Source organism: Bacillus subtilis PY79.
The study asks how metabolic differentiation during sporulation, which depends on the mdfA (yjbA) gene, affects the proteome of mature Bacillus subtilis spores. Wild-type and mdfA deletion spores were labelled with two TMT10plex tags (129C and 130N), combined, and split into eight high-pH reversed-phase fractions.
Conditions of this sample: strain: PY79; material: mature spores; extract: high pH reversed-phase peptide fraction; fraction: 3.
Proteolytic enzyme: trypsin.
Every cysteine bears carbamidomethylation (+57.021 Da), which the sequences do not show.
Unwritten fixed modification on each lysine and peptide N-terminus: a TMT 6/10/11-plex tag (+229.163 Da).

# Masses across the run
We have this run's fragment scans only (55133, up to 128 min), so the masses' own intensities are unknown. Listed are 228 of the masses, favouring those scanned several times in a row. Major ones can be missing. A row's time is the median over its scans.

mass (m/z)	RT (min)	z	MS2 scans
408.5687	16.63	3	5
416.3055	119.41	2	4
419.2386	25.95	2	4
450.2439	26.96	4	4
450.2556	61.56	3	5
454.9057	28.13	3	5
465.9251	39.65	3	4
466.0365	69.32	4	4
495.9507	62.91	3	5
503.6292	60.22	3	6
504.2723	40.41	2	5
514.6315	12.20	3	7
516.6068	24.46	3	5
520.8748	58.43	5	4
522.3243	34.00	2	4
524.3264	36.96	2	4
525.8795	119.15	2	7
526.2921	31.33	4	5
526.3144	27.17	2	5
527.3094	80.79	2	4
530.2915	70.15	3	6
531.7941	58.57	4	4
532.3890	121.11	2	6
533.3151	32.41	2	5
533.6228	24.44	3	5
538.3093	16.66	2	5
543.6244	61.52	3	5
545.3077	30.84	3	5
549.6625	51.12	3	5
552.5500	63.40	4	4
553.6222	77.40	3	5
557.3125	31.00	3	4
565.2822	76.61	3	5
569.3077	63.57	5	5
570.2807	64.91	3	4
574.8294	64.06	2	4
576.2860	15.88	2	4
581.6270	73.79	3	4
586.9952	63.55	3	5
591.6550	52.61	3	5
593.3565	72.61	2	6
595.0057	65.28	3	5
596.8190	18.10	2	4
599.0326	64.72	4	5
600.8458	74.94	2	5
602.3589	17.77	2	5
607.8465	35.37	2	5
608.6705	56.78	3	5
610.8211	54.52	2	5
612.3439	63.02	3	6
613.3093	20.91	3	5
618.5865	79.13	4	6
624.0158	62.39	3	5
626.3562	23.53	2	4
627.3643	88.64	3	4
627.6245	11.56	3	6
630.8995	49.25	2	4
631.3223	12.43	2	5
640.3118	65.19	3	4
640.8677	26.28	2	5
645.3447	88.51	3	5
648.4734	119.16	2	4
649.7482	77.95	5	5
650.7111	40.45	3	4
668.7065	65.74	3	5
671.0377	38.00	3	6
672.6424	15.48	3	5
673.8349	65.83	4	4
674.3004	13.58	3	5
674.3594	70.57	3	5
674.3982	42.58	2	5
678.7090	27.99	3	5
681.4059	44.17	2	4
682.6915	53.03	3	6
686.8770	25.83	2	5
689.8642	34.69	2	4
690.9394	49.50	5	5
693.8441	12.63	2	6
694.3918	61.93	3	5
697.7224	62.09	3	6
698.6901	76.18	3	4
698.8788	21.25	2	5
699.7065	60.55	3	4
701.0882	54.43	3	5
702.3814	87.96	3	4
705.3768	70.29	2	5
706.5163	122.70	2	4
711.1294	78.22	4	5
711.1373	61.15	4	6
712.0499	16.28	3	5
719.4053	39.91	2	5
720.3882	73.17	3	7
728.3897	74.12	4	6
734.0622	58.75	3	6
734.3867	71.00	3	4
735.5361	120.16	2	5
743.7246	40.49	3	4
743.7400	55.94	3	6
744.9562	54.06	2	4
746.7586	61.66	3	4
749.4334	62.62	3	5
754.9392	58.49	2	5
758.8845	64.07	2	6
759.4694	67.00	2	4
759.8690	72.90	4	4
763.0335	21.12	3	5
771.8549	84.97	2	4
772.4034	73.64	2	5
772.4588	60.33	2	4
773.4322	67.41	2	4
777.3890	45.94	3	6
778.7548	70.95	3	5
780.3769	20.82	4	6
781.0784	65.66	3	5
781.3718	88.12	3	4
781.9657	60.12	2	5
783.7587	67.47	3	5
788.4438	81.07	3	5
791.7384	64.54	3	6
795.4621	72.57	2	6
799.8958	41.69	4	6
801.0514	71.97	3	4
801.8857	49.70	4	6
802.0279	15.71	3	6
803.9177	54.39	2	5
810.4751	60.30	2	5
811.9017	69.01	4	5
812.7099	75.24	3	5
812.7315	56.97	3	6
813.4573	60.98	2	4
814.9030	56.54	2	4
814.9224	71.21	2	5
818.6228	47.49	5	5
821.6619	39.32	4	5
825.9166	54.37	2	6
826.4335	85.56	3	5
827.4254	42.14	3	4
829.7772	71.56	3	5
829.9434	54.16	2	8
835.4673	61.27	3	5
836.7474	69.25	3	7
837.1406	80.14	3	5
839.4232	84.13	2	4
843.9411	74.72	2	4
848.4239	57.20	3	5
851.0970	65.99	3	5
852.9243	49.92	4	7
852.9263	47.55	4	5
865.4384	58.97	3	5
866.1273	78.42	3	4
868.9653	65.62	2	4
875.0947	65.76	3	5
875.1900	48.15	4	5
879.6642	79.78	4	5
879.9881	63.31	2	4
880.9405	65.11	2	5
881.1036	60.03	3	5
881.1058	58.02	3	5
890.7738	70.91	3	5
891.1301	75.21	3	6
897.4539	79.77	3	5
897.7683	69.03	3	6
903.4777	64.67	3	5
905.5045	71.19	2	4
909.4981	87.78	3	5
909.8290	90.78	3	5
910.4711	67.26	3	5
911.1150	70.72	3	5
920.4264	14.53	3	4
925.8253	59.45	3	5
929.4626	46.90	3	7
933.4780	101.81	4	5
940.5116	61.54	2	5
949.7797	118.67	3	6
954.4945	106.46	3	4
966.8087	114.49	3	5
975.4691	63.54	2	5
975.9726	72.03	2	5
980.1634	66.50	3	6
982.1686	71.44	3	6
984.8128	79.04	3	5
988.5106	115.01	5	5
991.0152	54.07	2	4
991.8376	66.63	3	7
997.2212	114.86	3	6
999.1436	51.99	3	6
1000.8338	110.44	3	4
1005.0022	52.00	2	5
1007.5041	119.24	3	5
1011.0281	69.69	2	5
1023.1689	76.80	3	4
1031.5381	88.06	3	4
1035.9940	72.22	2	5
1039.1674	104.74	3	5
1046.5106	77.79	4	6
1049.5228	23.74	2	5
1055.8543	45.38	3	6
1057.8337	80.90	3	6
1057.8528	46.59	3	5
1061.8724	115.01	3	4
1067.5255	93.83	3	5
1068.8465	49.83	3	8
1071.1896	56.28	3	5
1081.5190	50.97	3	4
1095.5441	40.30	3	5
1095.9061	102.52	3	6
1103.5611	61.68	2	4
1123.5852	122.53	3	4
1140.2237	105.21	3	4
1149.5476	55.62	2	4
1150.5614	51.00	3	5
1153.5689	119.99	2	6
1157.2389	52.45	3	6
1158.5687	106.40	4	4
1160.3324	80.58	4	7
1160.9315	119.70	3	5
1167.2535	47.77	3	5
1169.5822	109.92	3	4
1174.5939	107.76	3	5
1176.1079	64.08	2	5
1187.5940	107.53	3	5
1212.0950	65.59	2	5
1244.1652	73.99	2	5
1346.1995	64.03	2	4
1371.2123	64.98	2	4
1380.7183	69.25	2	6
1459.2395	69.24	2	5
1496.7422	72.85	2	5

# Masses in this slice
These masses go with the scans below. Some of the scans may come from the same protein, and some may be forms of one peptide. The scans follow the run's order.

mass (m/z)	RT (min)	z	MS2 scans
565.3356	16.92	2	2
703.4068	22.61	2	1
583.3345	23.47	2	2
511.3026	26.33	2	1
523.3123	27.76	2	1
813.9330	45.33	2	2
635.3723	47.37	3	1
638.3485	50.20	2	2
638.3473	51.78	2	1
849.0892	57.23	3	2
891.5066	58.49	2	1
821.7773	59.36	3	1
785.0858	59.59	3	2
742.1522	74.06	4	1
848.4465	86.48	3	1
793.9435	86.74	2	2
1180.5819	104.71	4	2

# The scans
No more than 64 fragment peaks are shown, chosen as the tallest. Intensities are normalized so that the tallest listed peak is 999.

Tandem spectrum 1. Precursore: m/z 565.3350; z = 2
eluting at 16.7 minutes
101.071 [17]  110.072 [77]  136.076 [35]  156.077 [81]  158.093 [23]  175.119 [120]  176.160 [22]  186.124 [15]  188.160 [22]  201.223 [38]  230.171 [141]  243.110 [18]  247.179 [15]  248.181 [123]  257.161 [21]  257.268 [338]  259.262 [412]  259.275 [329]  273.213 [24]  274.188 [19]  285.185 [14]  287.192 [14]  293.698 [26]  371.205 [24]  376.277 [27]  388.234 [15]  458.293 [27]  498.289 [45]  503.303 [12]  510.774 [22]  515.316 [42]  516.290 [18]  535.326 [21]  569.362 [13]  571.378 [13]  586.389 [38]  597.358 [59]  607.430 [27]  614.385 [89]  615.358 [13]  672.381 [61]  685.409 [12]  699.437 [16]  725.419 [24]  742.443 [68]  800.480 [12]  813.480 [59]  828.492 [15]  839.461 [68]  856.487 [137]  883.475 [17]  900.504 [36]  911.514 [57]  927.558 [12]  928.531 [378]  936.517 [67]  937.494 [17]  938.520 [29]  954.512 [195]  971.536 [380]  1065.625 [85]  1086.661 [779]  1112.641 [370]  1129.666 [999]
Ions assigned: {"175.119": "y1 +R", "274.188": "y2 +V", "388.234": "y3 +N", "516.290": "y4 +Q", "614.385": "b3 +N(deam)LR", "742.443": "b4 +Q", "856.487": "b5 +N", "158.093": "y1-NH3", "257.161": "y2-NH3", "371.205": "y3-NH3", "597.358": "b3-NH3", "725.419": "b4-NH3", "839.461": "b5-NH3", "938.520": "b6-NH3", "586.389": "a3", "828.492": "a5", "1129.666": "precursor", "101.071": "immonium Q", "230.171": "cleaved tag"}
Shortlist:
* N(deam)LRQNVR | very low, 25%
Source protein: Signal transduction histidine-protein kinase/phosphatase DegS (degS, P13799), if the peptide is right

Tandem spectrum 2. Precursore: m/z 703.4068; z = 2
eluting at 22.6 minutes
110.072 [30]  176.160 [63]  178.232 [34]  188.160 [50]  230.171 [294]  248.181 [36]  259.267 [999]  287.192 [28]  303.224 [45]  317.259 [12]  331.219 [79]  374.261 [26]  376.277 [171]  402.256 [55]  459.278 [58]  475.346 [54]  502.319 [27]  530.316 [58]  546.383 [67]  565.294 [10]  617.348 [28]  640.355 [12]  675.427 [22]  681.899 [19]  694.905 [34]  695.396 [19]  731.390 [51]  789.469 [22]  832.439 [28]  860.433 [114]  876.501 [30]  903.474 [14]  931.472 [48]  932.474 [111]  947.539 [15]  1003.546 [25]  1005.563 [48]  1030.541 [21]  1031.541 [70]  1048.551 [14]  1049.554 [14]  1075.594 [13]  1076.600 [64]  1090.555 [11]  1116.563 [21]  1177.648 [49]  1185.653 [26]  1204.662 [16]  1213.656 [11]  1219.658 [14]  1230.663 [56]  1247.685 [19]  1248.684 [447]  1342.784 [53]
Ions assigned: {"376.277": "y1 +K", "475.346": "y2 +V", "546.383": "y3 +A", "675.427": "y4 +E", "789.469": "y5 +N", "876.501": "y6 +S", "947.539": "y7 +A", "1075.594": "y9 +AG", "331.219": "b1 +T", "402.256": "b2 +A", "459.278": "b3 +G", "530.316": "b4 +A", "617.348": "b5 +S", "731.390": "b6 +N", "860.433": "b7 +E", "931.472": "b8 +A", "1030.541": "b9 +V", "303.224": "a1", "374.261": "a2", "502.319": "a4", "832.439": "a7", "903.474": "a8", "230.171": "cleaved tag"}
Shortlist:
* TAGASNEAVK | high, 99%
Source protein: UDP-N-acetylmuramoylalanine--D-glutamate ligase (murD, Q03522)

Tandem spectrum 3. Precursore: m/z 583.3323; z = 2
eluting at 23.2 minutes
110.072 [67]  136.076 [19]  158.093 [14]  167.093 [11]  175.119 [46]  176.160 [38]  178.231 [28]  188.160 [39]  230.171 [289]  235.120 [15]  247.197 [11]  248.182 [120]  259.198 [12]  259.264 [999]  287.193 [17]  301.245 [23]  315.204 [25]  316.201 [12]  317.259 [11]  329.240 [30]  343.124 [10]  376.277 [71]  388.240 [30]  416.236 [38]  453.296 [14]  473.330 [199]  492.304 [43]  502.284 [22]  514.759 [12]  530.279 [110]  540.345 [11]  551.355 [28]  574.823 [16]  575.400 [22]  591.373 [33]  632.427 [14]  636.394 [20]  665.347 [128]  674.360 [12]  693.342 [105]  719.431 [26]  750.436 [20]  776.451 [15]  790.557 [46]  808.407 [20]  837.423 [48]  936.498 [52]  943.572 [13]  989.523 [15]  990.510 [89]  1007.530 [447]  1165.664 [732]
Ions assigned: {"175.119": "y1 +R", "674.360": "y6", "837.423": "y7 +Y", "329.240": "b1 +V", "492.304": "b2 +Y", "591.373": "b3 +V", "719.431": "b4 +Q", "776.451": "b5 +G", "158.093": "y1-NH3", "301.245": "a1", "574.823": "precursor-NH3++", "136.076": "immonium Y", "230.171": "cleaved tag"}
Shortlist:
* VYVQGNTR | fairly high, 90%
Source protein: Spore coat polysaccharide biosynthesis protein SpsG (spsG, P39627)

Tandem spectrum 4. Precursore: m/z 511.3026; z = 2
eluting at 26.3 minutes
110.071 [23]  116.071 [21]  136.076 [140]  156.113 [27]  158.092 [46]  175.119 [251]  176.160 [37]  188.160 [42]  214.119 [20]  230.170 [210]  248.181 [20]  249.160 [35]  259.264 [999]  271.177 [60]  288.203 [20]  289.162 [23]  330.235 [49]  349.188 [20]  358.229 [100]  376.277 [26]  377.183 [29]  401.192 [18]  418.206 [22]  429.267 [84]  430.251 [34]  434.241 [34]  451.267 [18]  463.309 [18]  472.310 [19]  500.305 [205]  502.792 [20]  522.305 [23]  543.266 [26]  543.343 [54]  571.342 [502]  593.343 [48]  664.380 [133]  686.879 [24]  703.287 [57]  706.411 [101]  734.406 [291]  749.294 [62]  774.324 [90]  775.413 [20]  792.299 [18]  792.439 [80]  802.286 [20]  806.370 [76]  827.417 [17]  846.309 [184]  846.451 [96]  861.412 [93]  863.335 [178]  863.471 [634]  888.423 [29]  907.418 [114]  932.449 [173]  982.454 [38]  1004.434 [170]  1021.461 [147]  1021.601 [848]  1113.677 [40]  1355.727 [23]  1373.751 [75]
Ions assigned: {"175.119": "y1 +R", "288.203": "y2 +I", "451.267": "y3 +Y", "522.305": "y4 +A", "593.343": "y5 +A", "664.380": "y6 +A", "358.229": "b1 +Q", "429.267": "b2 +A", "500.305": "b3 +A", "571.342": "b4 +A", "734.406": "b5 +Y", "158.092": "y1-NH3", "271.177": "y2-NH3", "434.241": "y3-NH3", "330.235": "a1", "472.310": "a3", "543.343": "a4", "706.411": "a5", "502.792": "precursor-NH3++", "1021.601": "precursor", "214.119": "internal AAA", "377.183": "internal AAAY", "136.076": "immonium Y", "230.170": "cleaved tag"}
Shortlist:
* QAAAYIR | high, 99%
Source protein: Large ribosomal subunit protein bL17 (rplQ, P20277)

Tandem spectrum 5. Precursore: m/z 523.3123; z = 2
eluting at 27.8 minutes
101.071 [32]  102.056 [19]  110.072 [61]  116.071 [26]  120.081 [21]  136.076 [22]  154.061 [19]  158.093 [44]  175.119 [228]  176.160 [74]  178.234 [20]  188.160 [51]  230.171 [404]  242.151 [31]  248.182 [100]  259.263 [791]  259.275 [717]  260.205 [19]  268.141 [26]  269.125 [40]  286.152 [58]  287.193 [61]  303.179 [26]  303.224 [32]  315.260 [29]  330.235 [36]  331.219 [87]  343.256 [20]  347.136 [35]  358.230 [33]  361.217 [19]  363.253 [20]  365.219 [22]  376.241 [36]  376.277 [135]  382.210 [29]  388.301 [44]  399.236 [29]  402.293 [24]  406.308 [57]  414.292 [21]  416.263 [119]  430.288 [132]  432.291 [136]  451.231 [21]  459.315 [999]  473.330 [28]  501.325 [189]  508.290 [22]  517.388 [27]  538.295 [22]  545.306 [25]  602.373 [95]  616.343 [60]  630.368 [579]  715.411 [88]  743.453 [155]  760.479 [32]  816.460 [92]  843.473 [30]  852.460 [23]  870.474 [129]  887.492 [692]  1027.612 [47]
Ions assigned: {"175.119": "y1 +R", "303.179": "y2 +Q", "416.263": "y3 +L", "545.306": "y4 +E", "616.343": "y5 +A", "715.411": "y6 +V", "331.219": "b1 +T", "430.288": "b2 +V", "501.325": "b3 +A", "630.368": "b4 +E", "743.453": "b5 +L", "158.093": "y1-NH3", "286.152": "y2-NH3", "399.236": "y3-NH3", "303.224": "a1", "402.293": "a2", "473.330": "a3", "602.373": "a4", "101.071": "immonium Q", "102.056": "immonium E", "230.171": "cleaved tag"}
Shortlist:
* TVAELQR | high, 99%
Source protein: Putative phosphatase YkrA (ykrA, Q45494)

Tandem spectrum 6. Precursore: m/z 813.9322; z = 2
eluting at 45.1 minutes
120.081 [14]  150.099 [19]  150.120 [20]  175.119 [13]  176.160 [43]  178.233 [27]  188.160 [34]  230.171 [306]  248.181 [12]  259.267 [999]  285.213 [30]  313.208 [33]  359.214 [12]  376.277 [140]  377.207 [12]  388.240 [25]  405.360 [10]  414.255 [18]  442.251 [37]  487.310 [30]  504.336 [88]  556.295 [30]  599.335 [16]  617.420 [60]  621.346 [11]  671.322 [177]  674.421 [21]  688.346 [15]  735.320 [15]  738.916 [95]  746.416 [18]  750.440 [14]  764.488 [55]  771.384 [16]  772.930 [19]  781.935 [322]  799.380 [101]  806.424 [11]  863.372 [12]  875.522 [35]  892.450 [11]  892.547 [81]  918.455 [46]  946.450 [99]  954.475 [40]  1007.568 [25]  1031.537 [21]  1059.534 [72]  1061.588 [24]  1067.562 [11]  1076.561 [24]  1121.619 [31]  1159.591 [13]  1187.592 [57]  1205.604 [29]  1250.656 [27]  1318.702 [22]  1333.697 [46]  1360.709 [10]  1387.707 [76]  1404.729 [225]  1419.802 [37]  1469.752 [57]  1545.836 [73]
Ions assigned: {"376.277": "y1 +K", "504.336": "y2 +Q", "617.420": "y3 +L", "764.488": "y4 +F", "892.547": "y5 +Q", "1007.568": "y6 +D", "1121.619": "y7 +N", "1250.656": "y8 +E", "377.207": "b1 +M(ox)", "735.320": "b4 +END", "863.372": "b5 +Q", "487.310": "y2-NH3", "875.522": "y5-NH3", "442.251": "b2-CH4SO", "556.295": "b3-CH4SO", "671.322": "b4-CH4SO", "799.380": "b5-CH4SO", "946.450": "b6-CH4SO", "1059.534": "b7-CH4SO", "1187.592": "b8-CH4SO", "781.935": "precursor-CH4SO++", "120.081": "immonium F", "230.171": "cleaved tag"}
Shortlist:
* M(ox)ENDQFLQK | high, 99%
Source protein: UDP-N-acetylmuramoylalanine--D-glutamate ligase (murD, Q03522)

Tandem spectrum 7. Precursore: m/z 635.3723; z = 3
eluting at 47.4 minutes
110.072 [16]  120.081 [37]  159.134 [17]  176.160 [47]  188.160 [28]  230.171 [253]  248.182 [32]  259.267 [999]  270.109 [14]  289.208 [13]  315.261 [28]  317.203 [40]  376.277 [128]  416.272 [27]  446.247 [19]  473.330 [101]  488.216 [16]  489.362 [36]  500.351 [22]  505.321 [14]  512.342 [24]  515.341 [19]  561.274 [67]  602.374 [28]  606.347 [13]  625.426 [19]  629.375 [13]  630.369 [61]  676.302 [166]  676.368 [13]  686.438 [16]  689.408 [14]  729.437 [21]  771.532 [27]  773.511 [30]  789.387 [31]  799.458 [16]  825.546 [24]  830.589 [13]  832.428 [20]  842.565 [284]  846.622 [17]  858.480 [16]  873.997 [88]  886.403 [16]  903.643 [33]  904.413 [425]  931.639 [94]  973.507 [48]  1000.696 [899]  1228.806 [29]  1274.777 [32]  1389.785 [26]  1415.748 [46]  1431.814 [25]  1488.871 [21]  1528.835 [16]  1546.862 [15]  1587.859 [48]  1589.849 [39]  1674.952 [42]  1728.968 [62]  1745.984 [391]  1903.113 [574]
Ions assigned: {"376.277": "y1 +K", "489.362": "y2 +I", "846.622": "y3 +K", "903.643": "y4 +G", "1000.696": "y5 +P", "1228.806": "y7 +LD", "317.203": "b1 +S", "446.247": "b2 +E", "561.274": "b3 +D", "676.302": "b4 +D", "789.387": "b5 +L", "904.413": "b6 +D", "1415.748": "b9 +PGK", "1528.835": "b10 +I", "886.403": "b6-H2O", "289.208": "a1", "270.109": "internal DPG", "512.342": "internal PGK", "625.426": "internal PGKI", "230.171": "cleaved tag"}
Shortlist:
* SEDDLDPGKIK | high, 99%
Source protein: Thiol-disulfide oxidoreductase YkuV (ykuV, O31699)

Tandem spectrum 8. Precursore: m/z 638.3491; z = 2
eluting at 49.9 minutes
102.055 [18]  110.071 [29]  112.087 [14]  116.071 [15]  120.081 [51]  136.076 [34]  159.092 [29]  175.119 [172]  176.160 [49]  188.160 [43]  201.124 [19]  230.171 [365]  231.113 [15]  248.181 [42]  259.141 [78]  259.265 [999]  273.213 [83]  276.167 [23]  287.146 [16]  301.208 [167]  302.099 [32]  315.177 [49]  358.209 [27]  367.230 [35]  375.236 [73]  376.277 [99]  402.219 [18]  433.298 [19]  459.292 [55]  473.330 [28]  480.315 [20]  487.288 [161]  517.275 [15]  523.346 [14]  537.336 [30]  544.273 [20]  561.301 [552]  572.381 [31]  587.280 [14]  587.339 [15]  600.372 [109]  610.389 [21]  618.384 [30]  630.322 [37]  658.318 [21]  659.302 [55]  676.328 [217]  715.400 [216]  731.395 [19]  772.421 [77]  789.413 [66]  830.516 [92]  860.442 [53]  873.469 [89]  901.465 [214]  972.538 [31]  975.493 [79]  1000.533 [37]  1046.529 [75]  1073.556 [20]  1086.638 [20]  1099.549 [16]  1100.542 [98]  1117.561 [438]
Ions assigned: {"175.119": "y1 +R", "276.167": "y2 +T", "375.236": "y3 +V", "561.301": "y5 +GE", "676.328": "y6 +N(deam)", "789.413": "y7 +L", "975.493": "y8 +W", "301.208": "b1 +A", "487.288": "b2 +W", "600.372": "b3 +L", "715.400": "b4 +N(deam)", "772.421": "b5 +G", "901.465": "b6 +E", "1000.533": "b7 +V", "259.141": "y2-NH3", "358.209": "y3-NH3", "544.273": "y5-NH3", "658.318": "y6-H2O", "659.302": "y6-NH3", "273.213": "a1", "459.292": "a2", "572.381": "a3", "873.469": "a6", "972.538": "a7", "201.124": "internal VT", "302.099": "internal N(deam)GE", "102.055": "immonium E", "112.087": "immonium R-NH3", "159.092": "immonium W", "230.171": "cleaved tag"}
Shortlist:
* AWLN(deam)GEVTR | high, 99%
Source protein: Thiol-disulfide oxidoreductase YkuV (ykuV, O31699)

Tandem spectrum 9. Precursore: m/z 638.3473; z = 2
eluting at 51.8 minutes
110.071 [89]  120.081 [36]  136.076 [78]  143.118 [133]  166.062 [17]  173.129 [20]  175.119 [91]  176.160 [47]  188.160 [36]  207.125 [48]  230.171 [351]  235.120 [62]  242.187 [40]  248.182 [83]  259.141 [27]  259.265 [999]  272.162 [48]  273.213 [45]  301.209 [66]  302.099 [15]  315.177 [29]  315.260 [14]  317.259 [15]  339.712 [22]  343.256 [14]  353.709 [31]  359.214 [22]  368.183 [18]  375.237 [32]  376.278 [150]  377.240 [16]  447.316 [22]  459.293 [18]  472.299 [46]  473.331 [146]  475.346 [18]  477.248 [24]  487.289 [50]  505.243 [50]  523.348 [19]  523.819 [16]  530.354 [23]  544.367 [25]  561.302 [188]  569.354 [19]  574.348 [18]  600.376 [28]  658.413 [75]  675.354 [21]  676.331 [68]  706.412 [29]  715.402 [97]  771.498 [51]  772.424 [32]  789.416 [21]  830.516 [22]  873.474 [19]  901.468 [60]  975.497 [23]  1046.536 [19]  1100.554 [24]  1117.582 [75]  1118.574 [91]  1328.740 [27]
The same precursor as scan 8, but 2 min later. Recurring here: that scan's b5, b6, y1, y3, y5, y6, y7 and y8.
Ions assigned: {"175.119": "y1 +R", "375.237": "y3 +VT", "561.302": "y5 +GE", "676.331": "y6 +N(deam)", "789.416": "y7 +L", "975.497": "y8 +W", "301.209": "b1 +A", "487.289": "b2 +W", "600.376": "b3 +L", "715.402": "b4 +N(deam)", "772.424": "b5 +G", "901.468": "b6 +E", "259.141": "y2-NH3", "273.213": "a1", "459.293": "a2", "873.474": "a6", "302.099": "internal N(deam)GE", "230.171": "cleaved tag"}
Shortlist:
* AWLN(deam)GEVTR | high, 99%
Source protein: Thiol-disulfide oxidoreductase YkuV (ykuV, O31699)

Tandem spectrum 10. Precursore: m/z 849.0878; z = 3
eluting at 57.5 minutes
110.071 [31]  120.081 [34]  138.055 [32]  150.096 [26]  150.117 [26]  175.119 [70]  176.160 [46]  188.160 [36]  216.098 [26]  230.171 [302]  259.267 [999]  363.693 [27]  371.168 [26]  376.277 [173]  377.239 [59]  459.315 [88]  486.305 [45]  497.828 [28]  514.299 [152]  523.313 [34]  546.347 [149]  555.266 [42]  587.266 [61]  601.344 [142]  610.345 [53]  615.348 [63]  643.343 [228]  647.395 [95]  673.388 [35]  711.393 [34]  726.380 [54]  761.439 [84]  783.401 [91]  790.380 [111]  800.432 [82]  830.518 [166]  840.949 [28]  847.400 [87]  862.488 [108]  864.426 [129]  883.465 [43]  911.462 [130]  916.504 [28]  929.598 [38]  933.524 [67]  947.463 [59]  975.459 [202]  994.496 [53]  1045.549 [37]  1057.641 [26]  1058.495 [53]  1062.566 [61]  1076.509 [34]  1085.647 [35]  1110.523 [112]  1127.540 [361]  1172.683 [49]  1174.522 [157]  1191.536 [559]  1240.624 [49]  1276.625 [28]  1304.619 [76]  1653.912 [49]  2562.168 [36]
Ions assigned: no ion series assigned
Shortlist: none found
Some peaks fit a peptide that may have been co-isolated: FHEM(ox)GQTDLLEATNTSM(ox)K/3 at m/z 848.42, with y1 376.277, b2 514.299, y2 523.313, y3 610.345, b3 643.343, y4 711.393, b4 790.380, b5 847.400, b6 975.459, b7 1076.509, b8 1191.536, b9 1304.619

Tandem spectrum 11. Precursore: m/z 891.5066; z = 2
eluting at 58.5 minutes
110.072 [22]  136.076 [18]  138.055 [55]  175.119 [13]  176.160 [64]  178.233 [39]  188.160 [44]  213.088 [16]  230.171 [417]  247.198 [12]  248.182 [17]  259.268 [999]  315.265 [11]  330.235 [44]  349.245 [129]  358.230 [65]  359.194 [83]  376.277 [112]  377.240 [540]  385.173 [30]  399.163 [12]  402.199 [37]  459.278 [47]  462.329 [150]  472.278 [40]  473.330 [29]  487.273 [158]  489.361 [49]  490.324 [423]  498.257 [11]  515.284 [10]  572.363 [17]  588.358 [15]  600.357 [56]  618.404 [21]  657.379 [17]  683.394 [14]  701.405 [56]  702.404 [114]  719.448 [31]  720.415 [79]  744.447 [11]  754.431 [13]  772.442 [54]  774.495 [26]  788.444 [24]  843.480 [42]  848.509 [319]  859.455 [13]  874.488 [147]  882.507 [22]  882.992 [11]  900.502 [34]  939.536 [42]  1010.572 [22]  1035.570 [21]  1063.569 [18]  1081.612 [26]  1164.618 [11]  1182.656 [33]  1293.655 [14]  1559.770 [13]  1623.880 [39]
Ions assigned: {"376.277": "y1 +K", "489.361": "y2 +L", "618.404": "y3 +E", "719.448": "y4 +T", "939.536": "y6 +GY", "1010.572": "y7 +A", "1081.612": "y8 +A", "1182.656": "y9 +T", "358.230": "b1 +Q", "487.273": "b2 +E", "600.357": "b3 +I", "701.405": "b4 +T", "772.442": "b5 +A", "843.480": "b6 +A", "900.502": "b7 +G", "1063.569": "b8 +Y", "1164.618": "b9 +T", "1293.655": "b10 +E", "683.394": "b4-H2O", "754.431": "b5-H2O", "330.235": "a1", "459.278": "a2", "572.363": "a3", "744.447": "a5", "1035.570": "a8", "882.992": "precursor-NH3++", "136.076": "immonium Y", "230.171": "cleaved tag"}
Shortlist:
* QEITAAGYTELK | high, 99%
Source protein: Bacilliredoxin BrxB (brxB, P54534)

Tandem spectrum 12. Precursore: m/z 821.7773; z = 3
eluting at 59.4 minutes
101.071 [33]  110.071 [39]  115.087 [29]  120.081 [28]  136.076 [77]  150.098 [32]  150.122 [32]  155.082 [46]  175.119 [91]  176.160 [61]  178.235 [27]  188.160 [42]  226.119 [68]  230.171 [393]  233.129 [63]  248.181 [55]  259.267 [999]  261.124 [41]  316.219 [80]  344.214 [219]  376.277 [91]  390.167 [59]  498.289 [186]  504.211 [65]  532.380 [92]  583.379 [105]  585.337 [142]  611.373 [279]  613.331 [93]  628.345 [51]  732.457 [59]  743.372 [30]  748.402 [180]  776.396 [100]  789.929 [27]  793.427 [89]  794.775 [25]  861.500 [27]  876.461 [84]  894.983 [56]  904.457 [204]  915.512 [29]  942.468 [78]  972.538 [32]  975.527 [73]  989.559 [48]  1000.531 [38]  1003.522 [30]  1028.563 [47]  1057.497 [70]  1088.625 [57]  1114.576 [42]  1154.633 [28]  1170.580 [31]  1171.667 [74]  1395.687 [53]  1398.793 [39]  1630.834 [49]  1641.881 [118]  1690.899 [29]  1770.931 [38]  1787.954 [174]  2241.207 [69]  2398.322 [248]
Ions assigned: {"175.119": "y1 +R", "532.380": "y2 +K", "732.457": "y4 +AE", "861.500": "y5 +E", "989.559": "y6 +Q", "1088.625": "y7 +V", "344.214": "b1 +N", "498.289": "b3 +PG", "611.373": "b4 +I", "1000.531": "b7 +PYE", "1114.576": "b8 +N", "972.538": "y6-NH3", "1171.667": "y8-CH4SO", "1398.793": "y10-CH4SO", "1690.899": "y12-CH4SO", "1787.954": "y13-CH4SO", "316.219": "a1", "583.379": "a4", "390.167": "internal PYE", "504.211": "internal PYEN", "101.071": "immonium Q", "136.076": "immonium Y", "230.171": "cleaved tag"}
Shortlist:
* NPGIPYENIM(ox)VQEAEKR as its M+1 isotope | high, 99%
Source protein: UDP-N-acetylmuramoylalanine--D-glutamate ligase (murD, Q03522)

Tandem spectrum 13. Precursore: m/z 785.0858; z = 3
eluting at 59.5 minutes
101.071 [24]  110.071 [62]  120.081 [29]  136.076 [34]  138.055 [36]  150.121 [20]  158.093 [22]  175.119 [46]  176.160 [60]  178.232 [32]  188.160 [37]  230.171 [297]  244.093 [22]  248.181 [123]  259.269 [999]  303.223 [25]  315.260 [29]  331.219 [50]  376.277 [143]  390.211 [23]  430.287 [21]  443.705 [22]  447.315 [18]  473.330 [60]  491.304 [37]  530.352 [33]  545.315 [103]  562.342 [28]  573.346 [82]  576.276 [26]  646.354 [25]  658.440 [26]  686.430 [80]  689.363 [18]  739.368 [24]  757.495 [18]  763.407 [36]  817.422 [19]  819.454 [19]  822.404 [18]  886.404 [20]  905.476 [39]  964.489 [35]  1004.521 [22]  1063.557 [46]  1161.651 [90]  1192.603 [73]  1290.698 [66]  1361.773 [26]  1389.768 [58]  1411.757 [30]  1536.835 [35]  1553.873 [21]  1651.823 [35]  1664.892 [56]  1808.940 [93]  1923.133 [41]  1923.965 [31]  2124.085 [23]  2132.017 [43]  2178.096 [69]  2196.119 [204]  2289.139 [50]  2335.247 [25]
Ions assigned: {"175.119": "y1 +R", "390.211": "y3 +QS", "576.276": "y5 +GE", "817.422": "y7 +QI", "964.489": "y8 +F", "1063.557": "y9 +V", "1192.603": "y10 +E", "1808.940": "y14", "1923.965": "y15 +D", "331.219": "b1 +T", "430.287": "b2 +V", "545.315": "b3 +D", "689.363": "b5 +GS", "1161.651": "b7 +KD", "1290.698": "b8 +E", "1389.768": "b9 +V", "1536.835": "b10 +F", "1664.892": "b11 +Q", "158.093": "y1-NH3", "303.223": "a1", "1361.773": "a9", "101.071": "immonium Q", "120.081": "immonium F", "230.171": "cleaved tag"}
Shortlist:
* TVDGSKDEVFQIGEQSR | high, 99%
Source protein: Signal transduction histidine-protein kinase/phosphatase DegS (degS, P13799)

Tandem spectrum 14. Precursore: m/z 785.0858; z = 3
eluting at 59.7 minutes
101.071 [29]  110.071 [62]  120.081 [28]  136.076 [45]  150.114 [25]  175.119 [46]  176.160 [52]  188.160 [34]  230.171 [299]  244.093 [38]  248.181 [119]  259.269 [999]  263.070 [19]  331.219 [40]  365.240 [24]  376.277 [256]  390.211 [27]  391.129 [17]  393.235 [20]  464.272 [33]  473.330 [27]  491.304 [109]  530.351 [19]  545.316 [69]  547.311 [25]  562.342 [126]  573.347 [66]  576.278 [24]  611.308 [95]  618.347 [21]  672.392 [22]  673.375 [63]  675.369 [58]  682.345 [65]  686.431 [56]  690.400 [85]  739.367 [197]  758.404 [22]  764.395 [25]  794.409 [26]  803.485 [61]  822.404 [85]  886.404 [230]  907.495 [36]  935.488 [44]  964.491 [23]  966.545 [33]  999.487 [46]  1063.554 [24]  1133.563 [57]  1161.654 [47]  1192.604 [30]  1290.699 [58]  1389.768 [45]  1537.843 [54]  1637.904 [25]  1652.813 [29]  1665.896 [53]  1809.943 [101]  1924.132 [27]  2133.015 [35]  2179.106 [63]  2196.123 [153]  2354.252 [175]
The same precursor as scan 13 and at about the same time. Shared peaks include scan 13's b8, b9, y1, y3, y5, y8, y9 and y10.
Ions assigned: {"175.119": "y1 +R", "390.211": "y3 +QS", "576.278": "y5 +GE", "964.491": "y8 +FQI", "1063.554": "y9 +V", "1192.604": "y10 +E", "331.219": "b1 +T", "545.316": "b3 +VD", "1161.654": "b7", "1290.699": "b8 +E", "1389.768": "b9 +V", "101.071": "immonium Q", "120.081": "immonium F", "230.171": "cleaved tag"}
Shortlist:
* TVDGSKDEVFQIGEQSR | fairly high, 90%
Source protein: Signal transduction histidine-protein kinase/phosphatase DegS (degS, P13799)

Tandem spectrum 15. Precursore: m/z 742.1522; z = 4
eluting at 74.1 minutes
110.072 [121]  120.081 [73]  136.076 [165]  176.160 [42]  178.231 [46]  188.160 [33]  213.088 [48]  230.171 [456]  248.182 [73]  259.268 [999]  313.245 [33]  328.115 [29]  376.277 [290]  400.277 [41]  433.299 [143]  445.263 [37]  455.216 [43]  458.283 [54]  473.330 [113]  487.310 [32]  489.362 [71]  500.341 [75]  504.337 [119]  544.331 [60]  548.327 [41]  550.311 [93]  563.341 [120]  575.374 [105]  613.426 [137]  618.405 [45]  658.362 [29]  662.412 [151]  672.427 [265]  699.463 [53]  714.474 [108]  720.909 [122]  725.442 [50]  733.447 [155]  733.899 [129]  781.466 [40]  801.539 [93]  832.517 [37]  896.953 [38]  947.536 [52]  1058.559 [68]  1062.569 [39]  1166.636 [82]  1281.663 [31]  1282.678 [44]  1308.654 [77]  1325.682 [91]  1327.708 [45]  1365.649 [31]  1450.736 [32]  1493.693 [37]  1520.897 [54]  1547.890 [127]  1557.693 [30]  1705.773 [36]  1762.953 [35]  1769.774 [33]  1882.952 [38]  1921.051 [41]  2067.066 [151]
Ions assigned: {"376.277": "y1 +K", "504.337": "y2 +Q", "575.374": "y3 +A", "672.427": "y4 +P", "400.277": "b2 +GI", "563.341": "b3 +Y", "662.412": "b4 +V", "733.447": "b5 +A", "832.517": "b6 +V", "947.536": "b7 +N(deam)", "1062.569": "b8 +D", "1547.890": "b10 +QK", "1921.051": "b13 +PFE", "487.310": "y2-NH3", "120.081": "immonium F", "136.076": "immonium Y", "230.171": "cleaved tag"}
Shortlist:
* GIYVAVN(deam)DQKPFEENEPAQK as its M+1 isotope | medium, 75%
* GIYVAVN(deam)DQKPFEEN(deam)EPAQK | very low, 15%
Source protein: UDP-N-acetylmuramoylalanine--D-glutamate ligase (murD, Q03522)

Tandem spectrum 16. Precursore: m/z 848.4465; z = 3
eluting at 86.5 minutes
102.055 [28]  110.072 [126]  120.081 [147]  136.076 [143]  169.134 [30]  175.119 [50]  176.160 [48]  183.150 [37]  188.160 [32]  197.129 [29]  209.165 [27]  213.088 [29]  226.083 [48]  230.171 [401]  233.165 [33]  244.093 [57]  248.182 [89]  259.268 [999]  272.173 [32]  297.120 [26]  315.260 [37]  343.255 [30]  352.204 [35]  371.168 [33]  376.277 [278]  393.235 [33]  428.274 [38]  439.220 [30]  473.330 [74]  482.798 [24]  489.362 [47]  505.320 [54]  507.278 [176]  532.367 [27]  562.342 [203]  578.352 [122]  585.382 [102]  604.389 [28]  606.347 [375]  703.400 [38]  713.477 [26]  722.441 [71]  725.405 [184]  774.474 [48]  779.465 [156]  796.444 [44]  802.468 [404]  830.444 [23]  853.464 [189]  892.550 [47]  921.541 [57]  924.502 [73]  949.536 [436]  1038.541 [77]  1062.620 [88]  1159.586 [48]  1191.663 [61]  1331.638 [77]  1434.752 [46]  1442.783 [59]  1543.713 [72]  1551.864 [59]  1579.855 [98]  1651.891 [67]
Ions assigned: {"376.277": "y1 +K", "505.320": "y2 +E", "562.342": "y3 +G", "725.405": "y4 +Y", "796.444": "y5 +A", "853.464": "y6 +G", "924.502": "y7 +A", "1038.541": "y8 +N", "393.235": "b1 +Y", "507.278": "b2 +N", "606.347": "b3 +V", "703.400": "b4 +P", "802.468": "b5 +V", "949.536": "b6 +F", "1062.620": "b7 +I", "1191.663": "b8 +E", "1434.752": "b10 +NE", "578.352": "a3", "774.474": "a5", "921.541": "a6", "169.134": "internal VP-CO", "197.129": "internal VP", "226.083": "internal EN-H2O", "244.093": "internal EN", "102.055": "immonium E", "120.081": "immonium F", "136.076": "immonium Y", "230.171": "cleaved tag"}
Shortlist:
* YNVPVFIENEANAGAYGEK | high, 99%
Source protein: Xylose repressor (xylR, P94490)

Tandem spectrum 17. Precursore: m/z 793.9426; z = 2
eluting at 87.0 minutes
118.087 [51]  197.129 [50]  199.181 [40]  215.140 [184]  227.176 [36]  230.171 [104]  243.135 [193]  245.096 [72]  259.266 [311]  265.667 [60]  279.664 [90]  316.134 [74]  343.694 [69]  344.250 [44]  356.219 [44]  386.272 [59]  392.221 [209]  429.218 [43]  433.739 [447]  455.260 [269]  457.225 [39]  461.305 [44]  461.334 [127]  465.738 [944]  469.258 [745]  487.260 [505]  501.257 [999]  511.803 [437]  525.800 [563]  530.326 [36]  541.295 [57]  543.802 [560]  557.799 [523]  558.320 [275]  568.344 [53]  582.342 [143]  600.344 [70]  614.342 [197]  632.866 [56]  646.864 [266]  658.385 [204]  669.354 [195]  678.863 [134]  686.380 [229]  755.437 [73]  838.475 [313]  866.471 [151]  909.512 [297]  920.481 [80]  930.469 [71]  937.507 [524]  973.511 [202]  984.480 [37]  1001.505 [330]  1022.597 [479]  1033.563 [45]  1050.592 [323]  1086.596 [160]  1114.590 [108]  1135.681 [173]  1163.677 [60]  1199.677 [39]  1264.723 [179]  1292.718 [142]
Ions assigned: {"118.087": "y1 +V", "386.272": "b1 +R", "558.320": "b3 +GD", "686.380": "b5 +GA", "392.221": "b6++ +P", "930.469": "b7 +M(ox)", "465.738": "b7++", "1001.505": "b8 +A", "501.257": "b8++", "1114.590": "b9 +I", "557.799": "b9++", "614.342": "b10++ +I", "678.863": "b11++ +E", "541.295": "b3-NH3", "669.354": "b5-NH3", "866.471": "b7-CH4SO", "457.225": "b7-NH3++", "937.507": "b8-CH4SO", "984.480": "b8-NH3", "1050.592": "b9-CH4SO", "1163.677": "b10-CH4SO", "1292.718": "b11-CH4SO", "530.326": "a3", "658.385": "a5", "973.511": "a8", "1086.596": "a9", "316.134": "internal APM(ox)", "356.219": "internal IIE", "429.218": "internal PM(ox)AI", "230.171": "cleaved tag"}
Shortlist:
* RGDGAPM(ox)AIIELV | high, 99%
Source protein: Large ribosomal subunit protein bL17 (rplQ, P20277)

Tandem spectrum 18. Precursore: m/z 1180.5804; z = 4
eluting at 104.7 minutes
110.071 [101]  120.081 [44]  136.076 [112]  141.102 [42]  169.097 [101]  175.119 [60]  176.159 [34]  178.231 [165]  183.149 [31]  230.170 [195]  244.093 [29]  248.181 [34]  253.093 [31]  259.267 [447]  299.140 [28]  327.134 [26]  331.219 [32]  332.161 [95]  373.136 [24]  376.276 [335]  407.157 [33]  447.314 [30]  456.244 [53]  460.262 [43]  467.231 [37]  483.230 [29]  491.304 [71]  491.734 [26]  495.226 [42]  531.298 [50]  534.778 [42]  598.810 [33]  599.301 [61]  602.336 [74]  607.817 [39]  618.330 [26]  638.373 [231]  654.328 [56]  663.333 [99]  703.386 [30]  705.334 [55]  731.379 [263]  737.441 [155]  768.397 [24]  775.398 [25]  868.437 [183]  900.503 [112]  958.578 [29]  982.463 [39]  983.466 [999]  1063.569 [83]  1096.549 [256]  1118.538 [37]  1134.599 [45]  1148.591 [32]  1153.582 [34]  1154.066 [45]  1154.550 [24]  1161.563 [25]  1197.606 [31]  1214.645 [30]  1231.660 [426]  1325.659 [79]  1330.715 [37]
Ions assigned: {"376.276": "y1 +K", "491.304": "y2 +D", "638.373": "y3 +F", "737.441": "y4 +V", "900.503": "y5 +Y", "1063.569": "y6 +Y", "1134.599": "y7 +A", "1231.660": "y8 +P", "460.262": "b2 +ET", "531.298": "b3 +A", "602.336": "b4 +A", "731.379": "b5 +E", "868.437": "b6 +H", "983.466": "b7 +D", "1096.549": "b8 +I", "1197.606": "b9 +T", "599.301": "b9++", "1325.659": "b10 +Q", "663.333": "b10++", "768.397": "b12++ +PI", "1118.538": "b18++", "1154.066": "b19++ +A", "607.817": "y8-NH3++", "483.230": "b7-H2O++", "654.328": "b10-H2O++", "331.219": "a1", "703.386": "a5", "141.102": "internal PA-CO", "169.097": "internal PA", "244.093": "internal EN", "253.093": "internal HD", "299.140": "internal YY-CO", "327.134": "internal YY", "332.161": "internal PAY", "373.136": "internal ENE", "407.157": "internal NEY", "495.226": "internal PAYY", "110.071": "immonium H", "120.081": "immonium F", "136.076": "immonium Y", "230.170": "cleaved tag"}
Shortlist:
* ETAAEHDITQPIFVDSDHALTDAFENEYVPAYYVFDK | high, 98%
Source protein: Thiol-disulfide oxidoreductase YkuV (ykuV, O31699)

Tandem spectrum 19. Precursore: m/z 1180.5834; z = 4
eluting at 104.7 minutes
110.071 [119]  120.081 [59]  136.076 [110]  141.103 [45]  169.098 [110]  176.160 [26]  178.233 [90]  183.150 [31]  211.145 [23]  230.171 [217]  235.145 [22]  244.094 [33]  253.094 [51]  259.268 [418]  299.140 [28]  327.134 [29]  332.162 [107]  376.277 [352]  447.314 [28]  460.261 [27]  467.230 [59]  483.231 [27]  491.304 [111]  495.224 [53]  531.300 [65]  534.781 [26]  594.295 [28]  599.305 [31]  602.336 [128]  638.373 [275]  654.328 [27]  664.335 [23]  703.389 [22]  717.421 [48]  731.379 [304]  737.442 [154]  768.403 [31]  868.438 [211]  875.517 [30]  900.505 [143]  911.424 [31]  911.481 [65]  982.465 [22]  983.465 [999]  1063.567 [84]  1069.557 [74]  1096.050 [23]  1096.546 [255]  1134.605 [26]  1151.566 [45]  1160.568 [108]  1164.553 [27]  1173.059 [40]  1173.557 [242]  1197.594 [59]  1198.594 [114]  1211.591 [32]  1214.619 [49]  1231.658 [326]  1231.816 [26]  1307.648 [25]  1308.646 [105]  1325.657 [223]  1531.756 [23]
Same precursor as scan 18 and at about the same time. Recurring here: scan 18's y1, y2, y3, y4, y5, y6, y7 and y8.
Ions assigned: {"376.277": "y1 +K", "491.304": "y2 +D", "638.373": "y3 +F", "737.442": "y4 +V", "900.505": "y5 +Y", "1063.567": "y6 +Y", "1134.605": "y7 +A", "1231.658": "y8 +P", "460.261": "b2 +ET", "531.300": "b3 +A", "602.336": "b4 +A", "731.379": "b5 +E", "868.438": "b6 +H", "983.465": "b7 +D", "1096.546": "b8 +I", "1197.594": "b9 +T", "599.305": "b9++", "1325.657": "b10 +Q", "768.403": "b12++ +PI", "1198.594": "y18-NH3++", "483.231": "b7-H2O++", "1307.648": "b10-H2O", "654.328": "b10-H2O++", "703.389": "a5", "141.103": "internal PA-CO", "169.098": "internal PA", "183.150": "internal PI-CO", "211.145": "internal PI", "244.094": "internal EN", "253.094": "internal HD", "299.140": "internal YY-CO", "327.134": "internal YY", "332.162": "internal PAY", "495.224": "internal EHDI", "594.295": "internal PAYYV", "110.071": "immonium H", "120.081": "immonium F", "136.076": "immonium Y", "230.171": "cleaved tag"}
Shortlist:
* ETAAEHDITQPIFVDSDHALTDAFENEYVPAYYVFDK | fairly high, 90%
Source protein: Thiol-disulfide oxidoreductase YkuV (ykuV, O31699)

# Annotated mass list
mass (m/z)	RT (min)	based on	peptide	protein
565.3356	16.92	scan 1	N(deam)LRQNVR (only a guess)	degS, if the peptide is right
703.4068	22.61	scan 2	TAGASNEAVK	murD
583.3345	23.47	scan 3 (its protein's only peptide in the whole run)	VYVQGNTR	spsG (rests on one peptide)
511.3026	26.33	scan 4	QAAAYIR	rplQ
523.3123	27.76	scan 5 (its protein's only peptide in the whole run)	TVAELQR	ykrA (rests on one peptide)
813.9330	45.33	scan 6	M(ox)ENDQFLQK	murD
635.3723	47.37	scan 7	SEDDLDPGKIK	ykuV
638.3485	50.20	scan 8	AWLN(deam)GEVTR	ykuV
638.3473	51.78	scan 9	AWLN(deam)GEVTR	ykuV
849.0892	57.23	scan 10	unlabelled	-
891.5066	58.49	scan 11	QEITAAGYTELK	brxB
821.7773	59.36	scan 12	NPGIPYENIM(ox)VQEAEKR as its M+1 isotope	murD
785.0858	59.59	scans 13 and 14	TVDGSKDEVFQIGEQSR	degS
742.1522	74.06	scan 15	GIYVAVN(deam)DQKPFEENEPAQK as its M+1 isotope (uncertain)	murD
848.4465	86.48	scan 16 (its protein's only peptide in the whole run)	YNVPVFIENEANAGAYGEK	xylR (rests on one peptide)
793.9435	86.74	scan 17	RGDGAPM(ox)AIIELV	rplQ
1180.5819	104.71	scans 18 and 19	ETAAEHDITQPIFVDSDHALTDAFENEYVPAYYVFDK	ykuV

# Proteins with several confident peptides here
- Scans 2, 6, 12 and 15: 4 peptides of UDP-N-acetylmuramoylalanine--D-glutamate ligase (murD, Q03522). These scans cover residues 1-9, 32-51, 80-96 and 294-303 of its 451 residues.
- Scans 4 and 17: 2 peptides of Large ribosomal subunit protein bL17 (rplQ, P20277). These scans cover residues 61-67 and 108-120 of its 120 residues.
- Scans 7, 8, 9, 18 and 19: 3 peptides of Thiol-disulfide oxidoreductase YkuV (ykuV, O31699). These scans cover residues 15-23 and 72-119 of its 148 residues.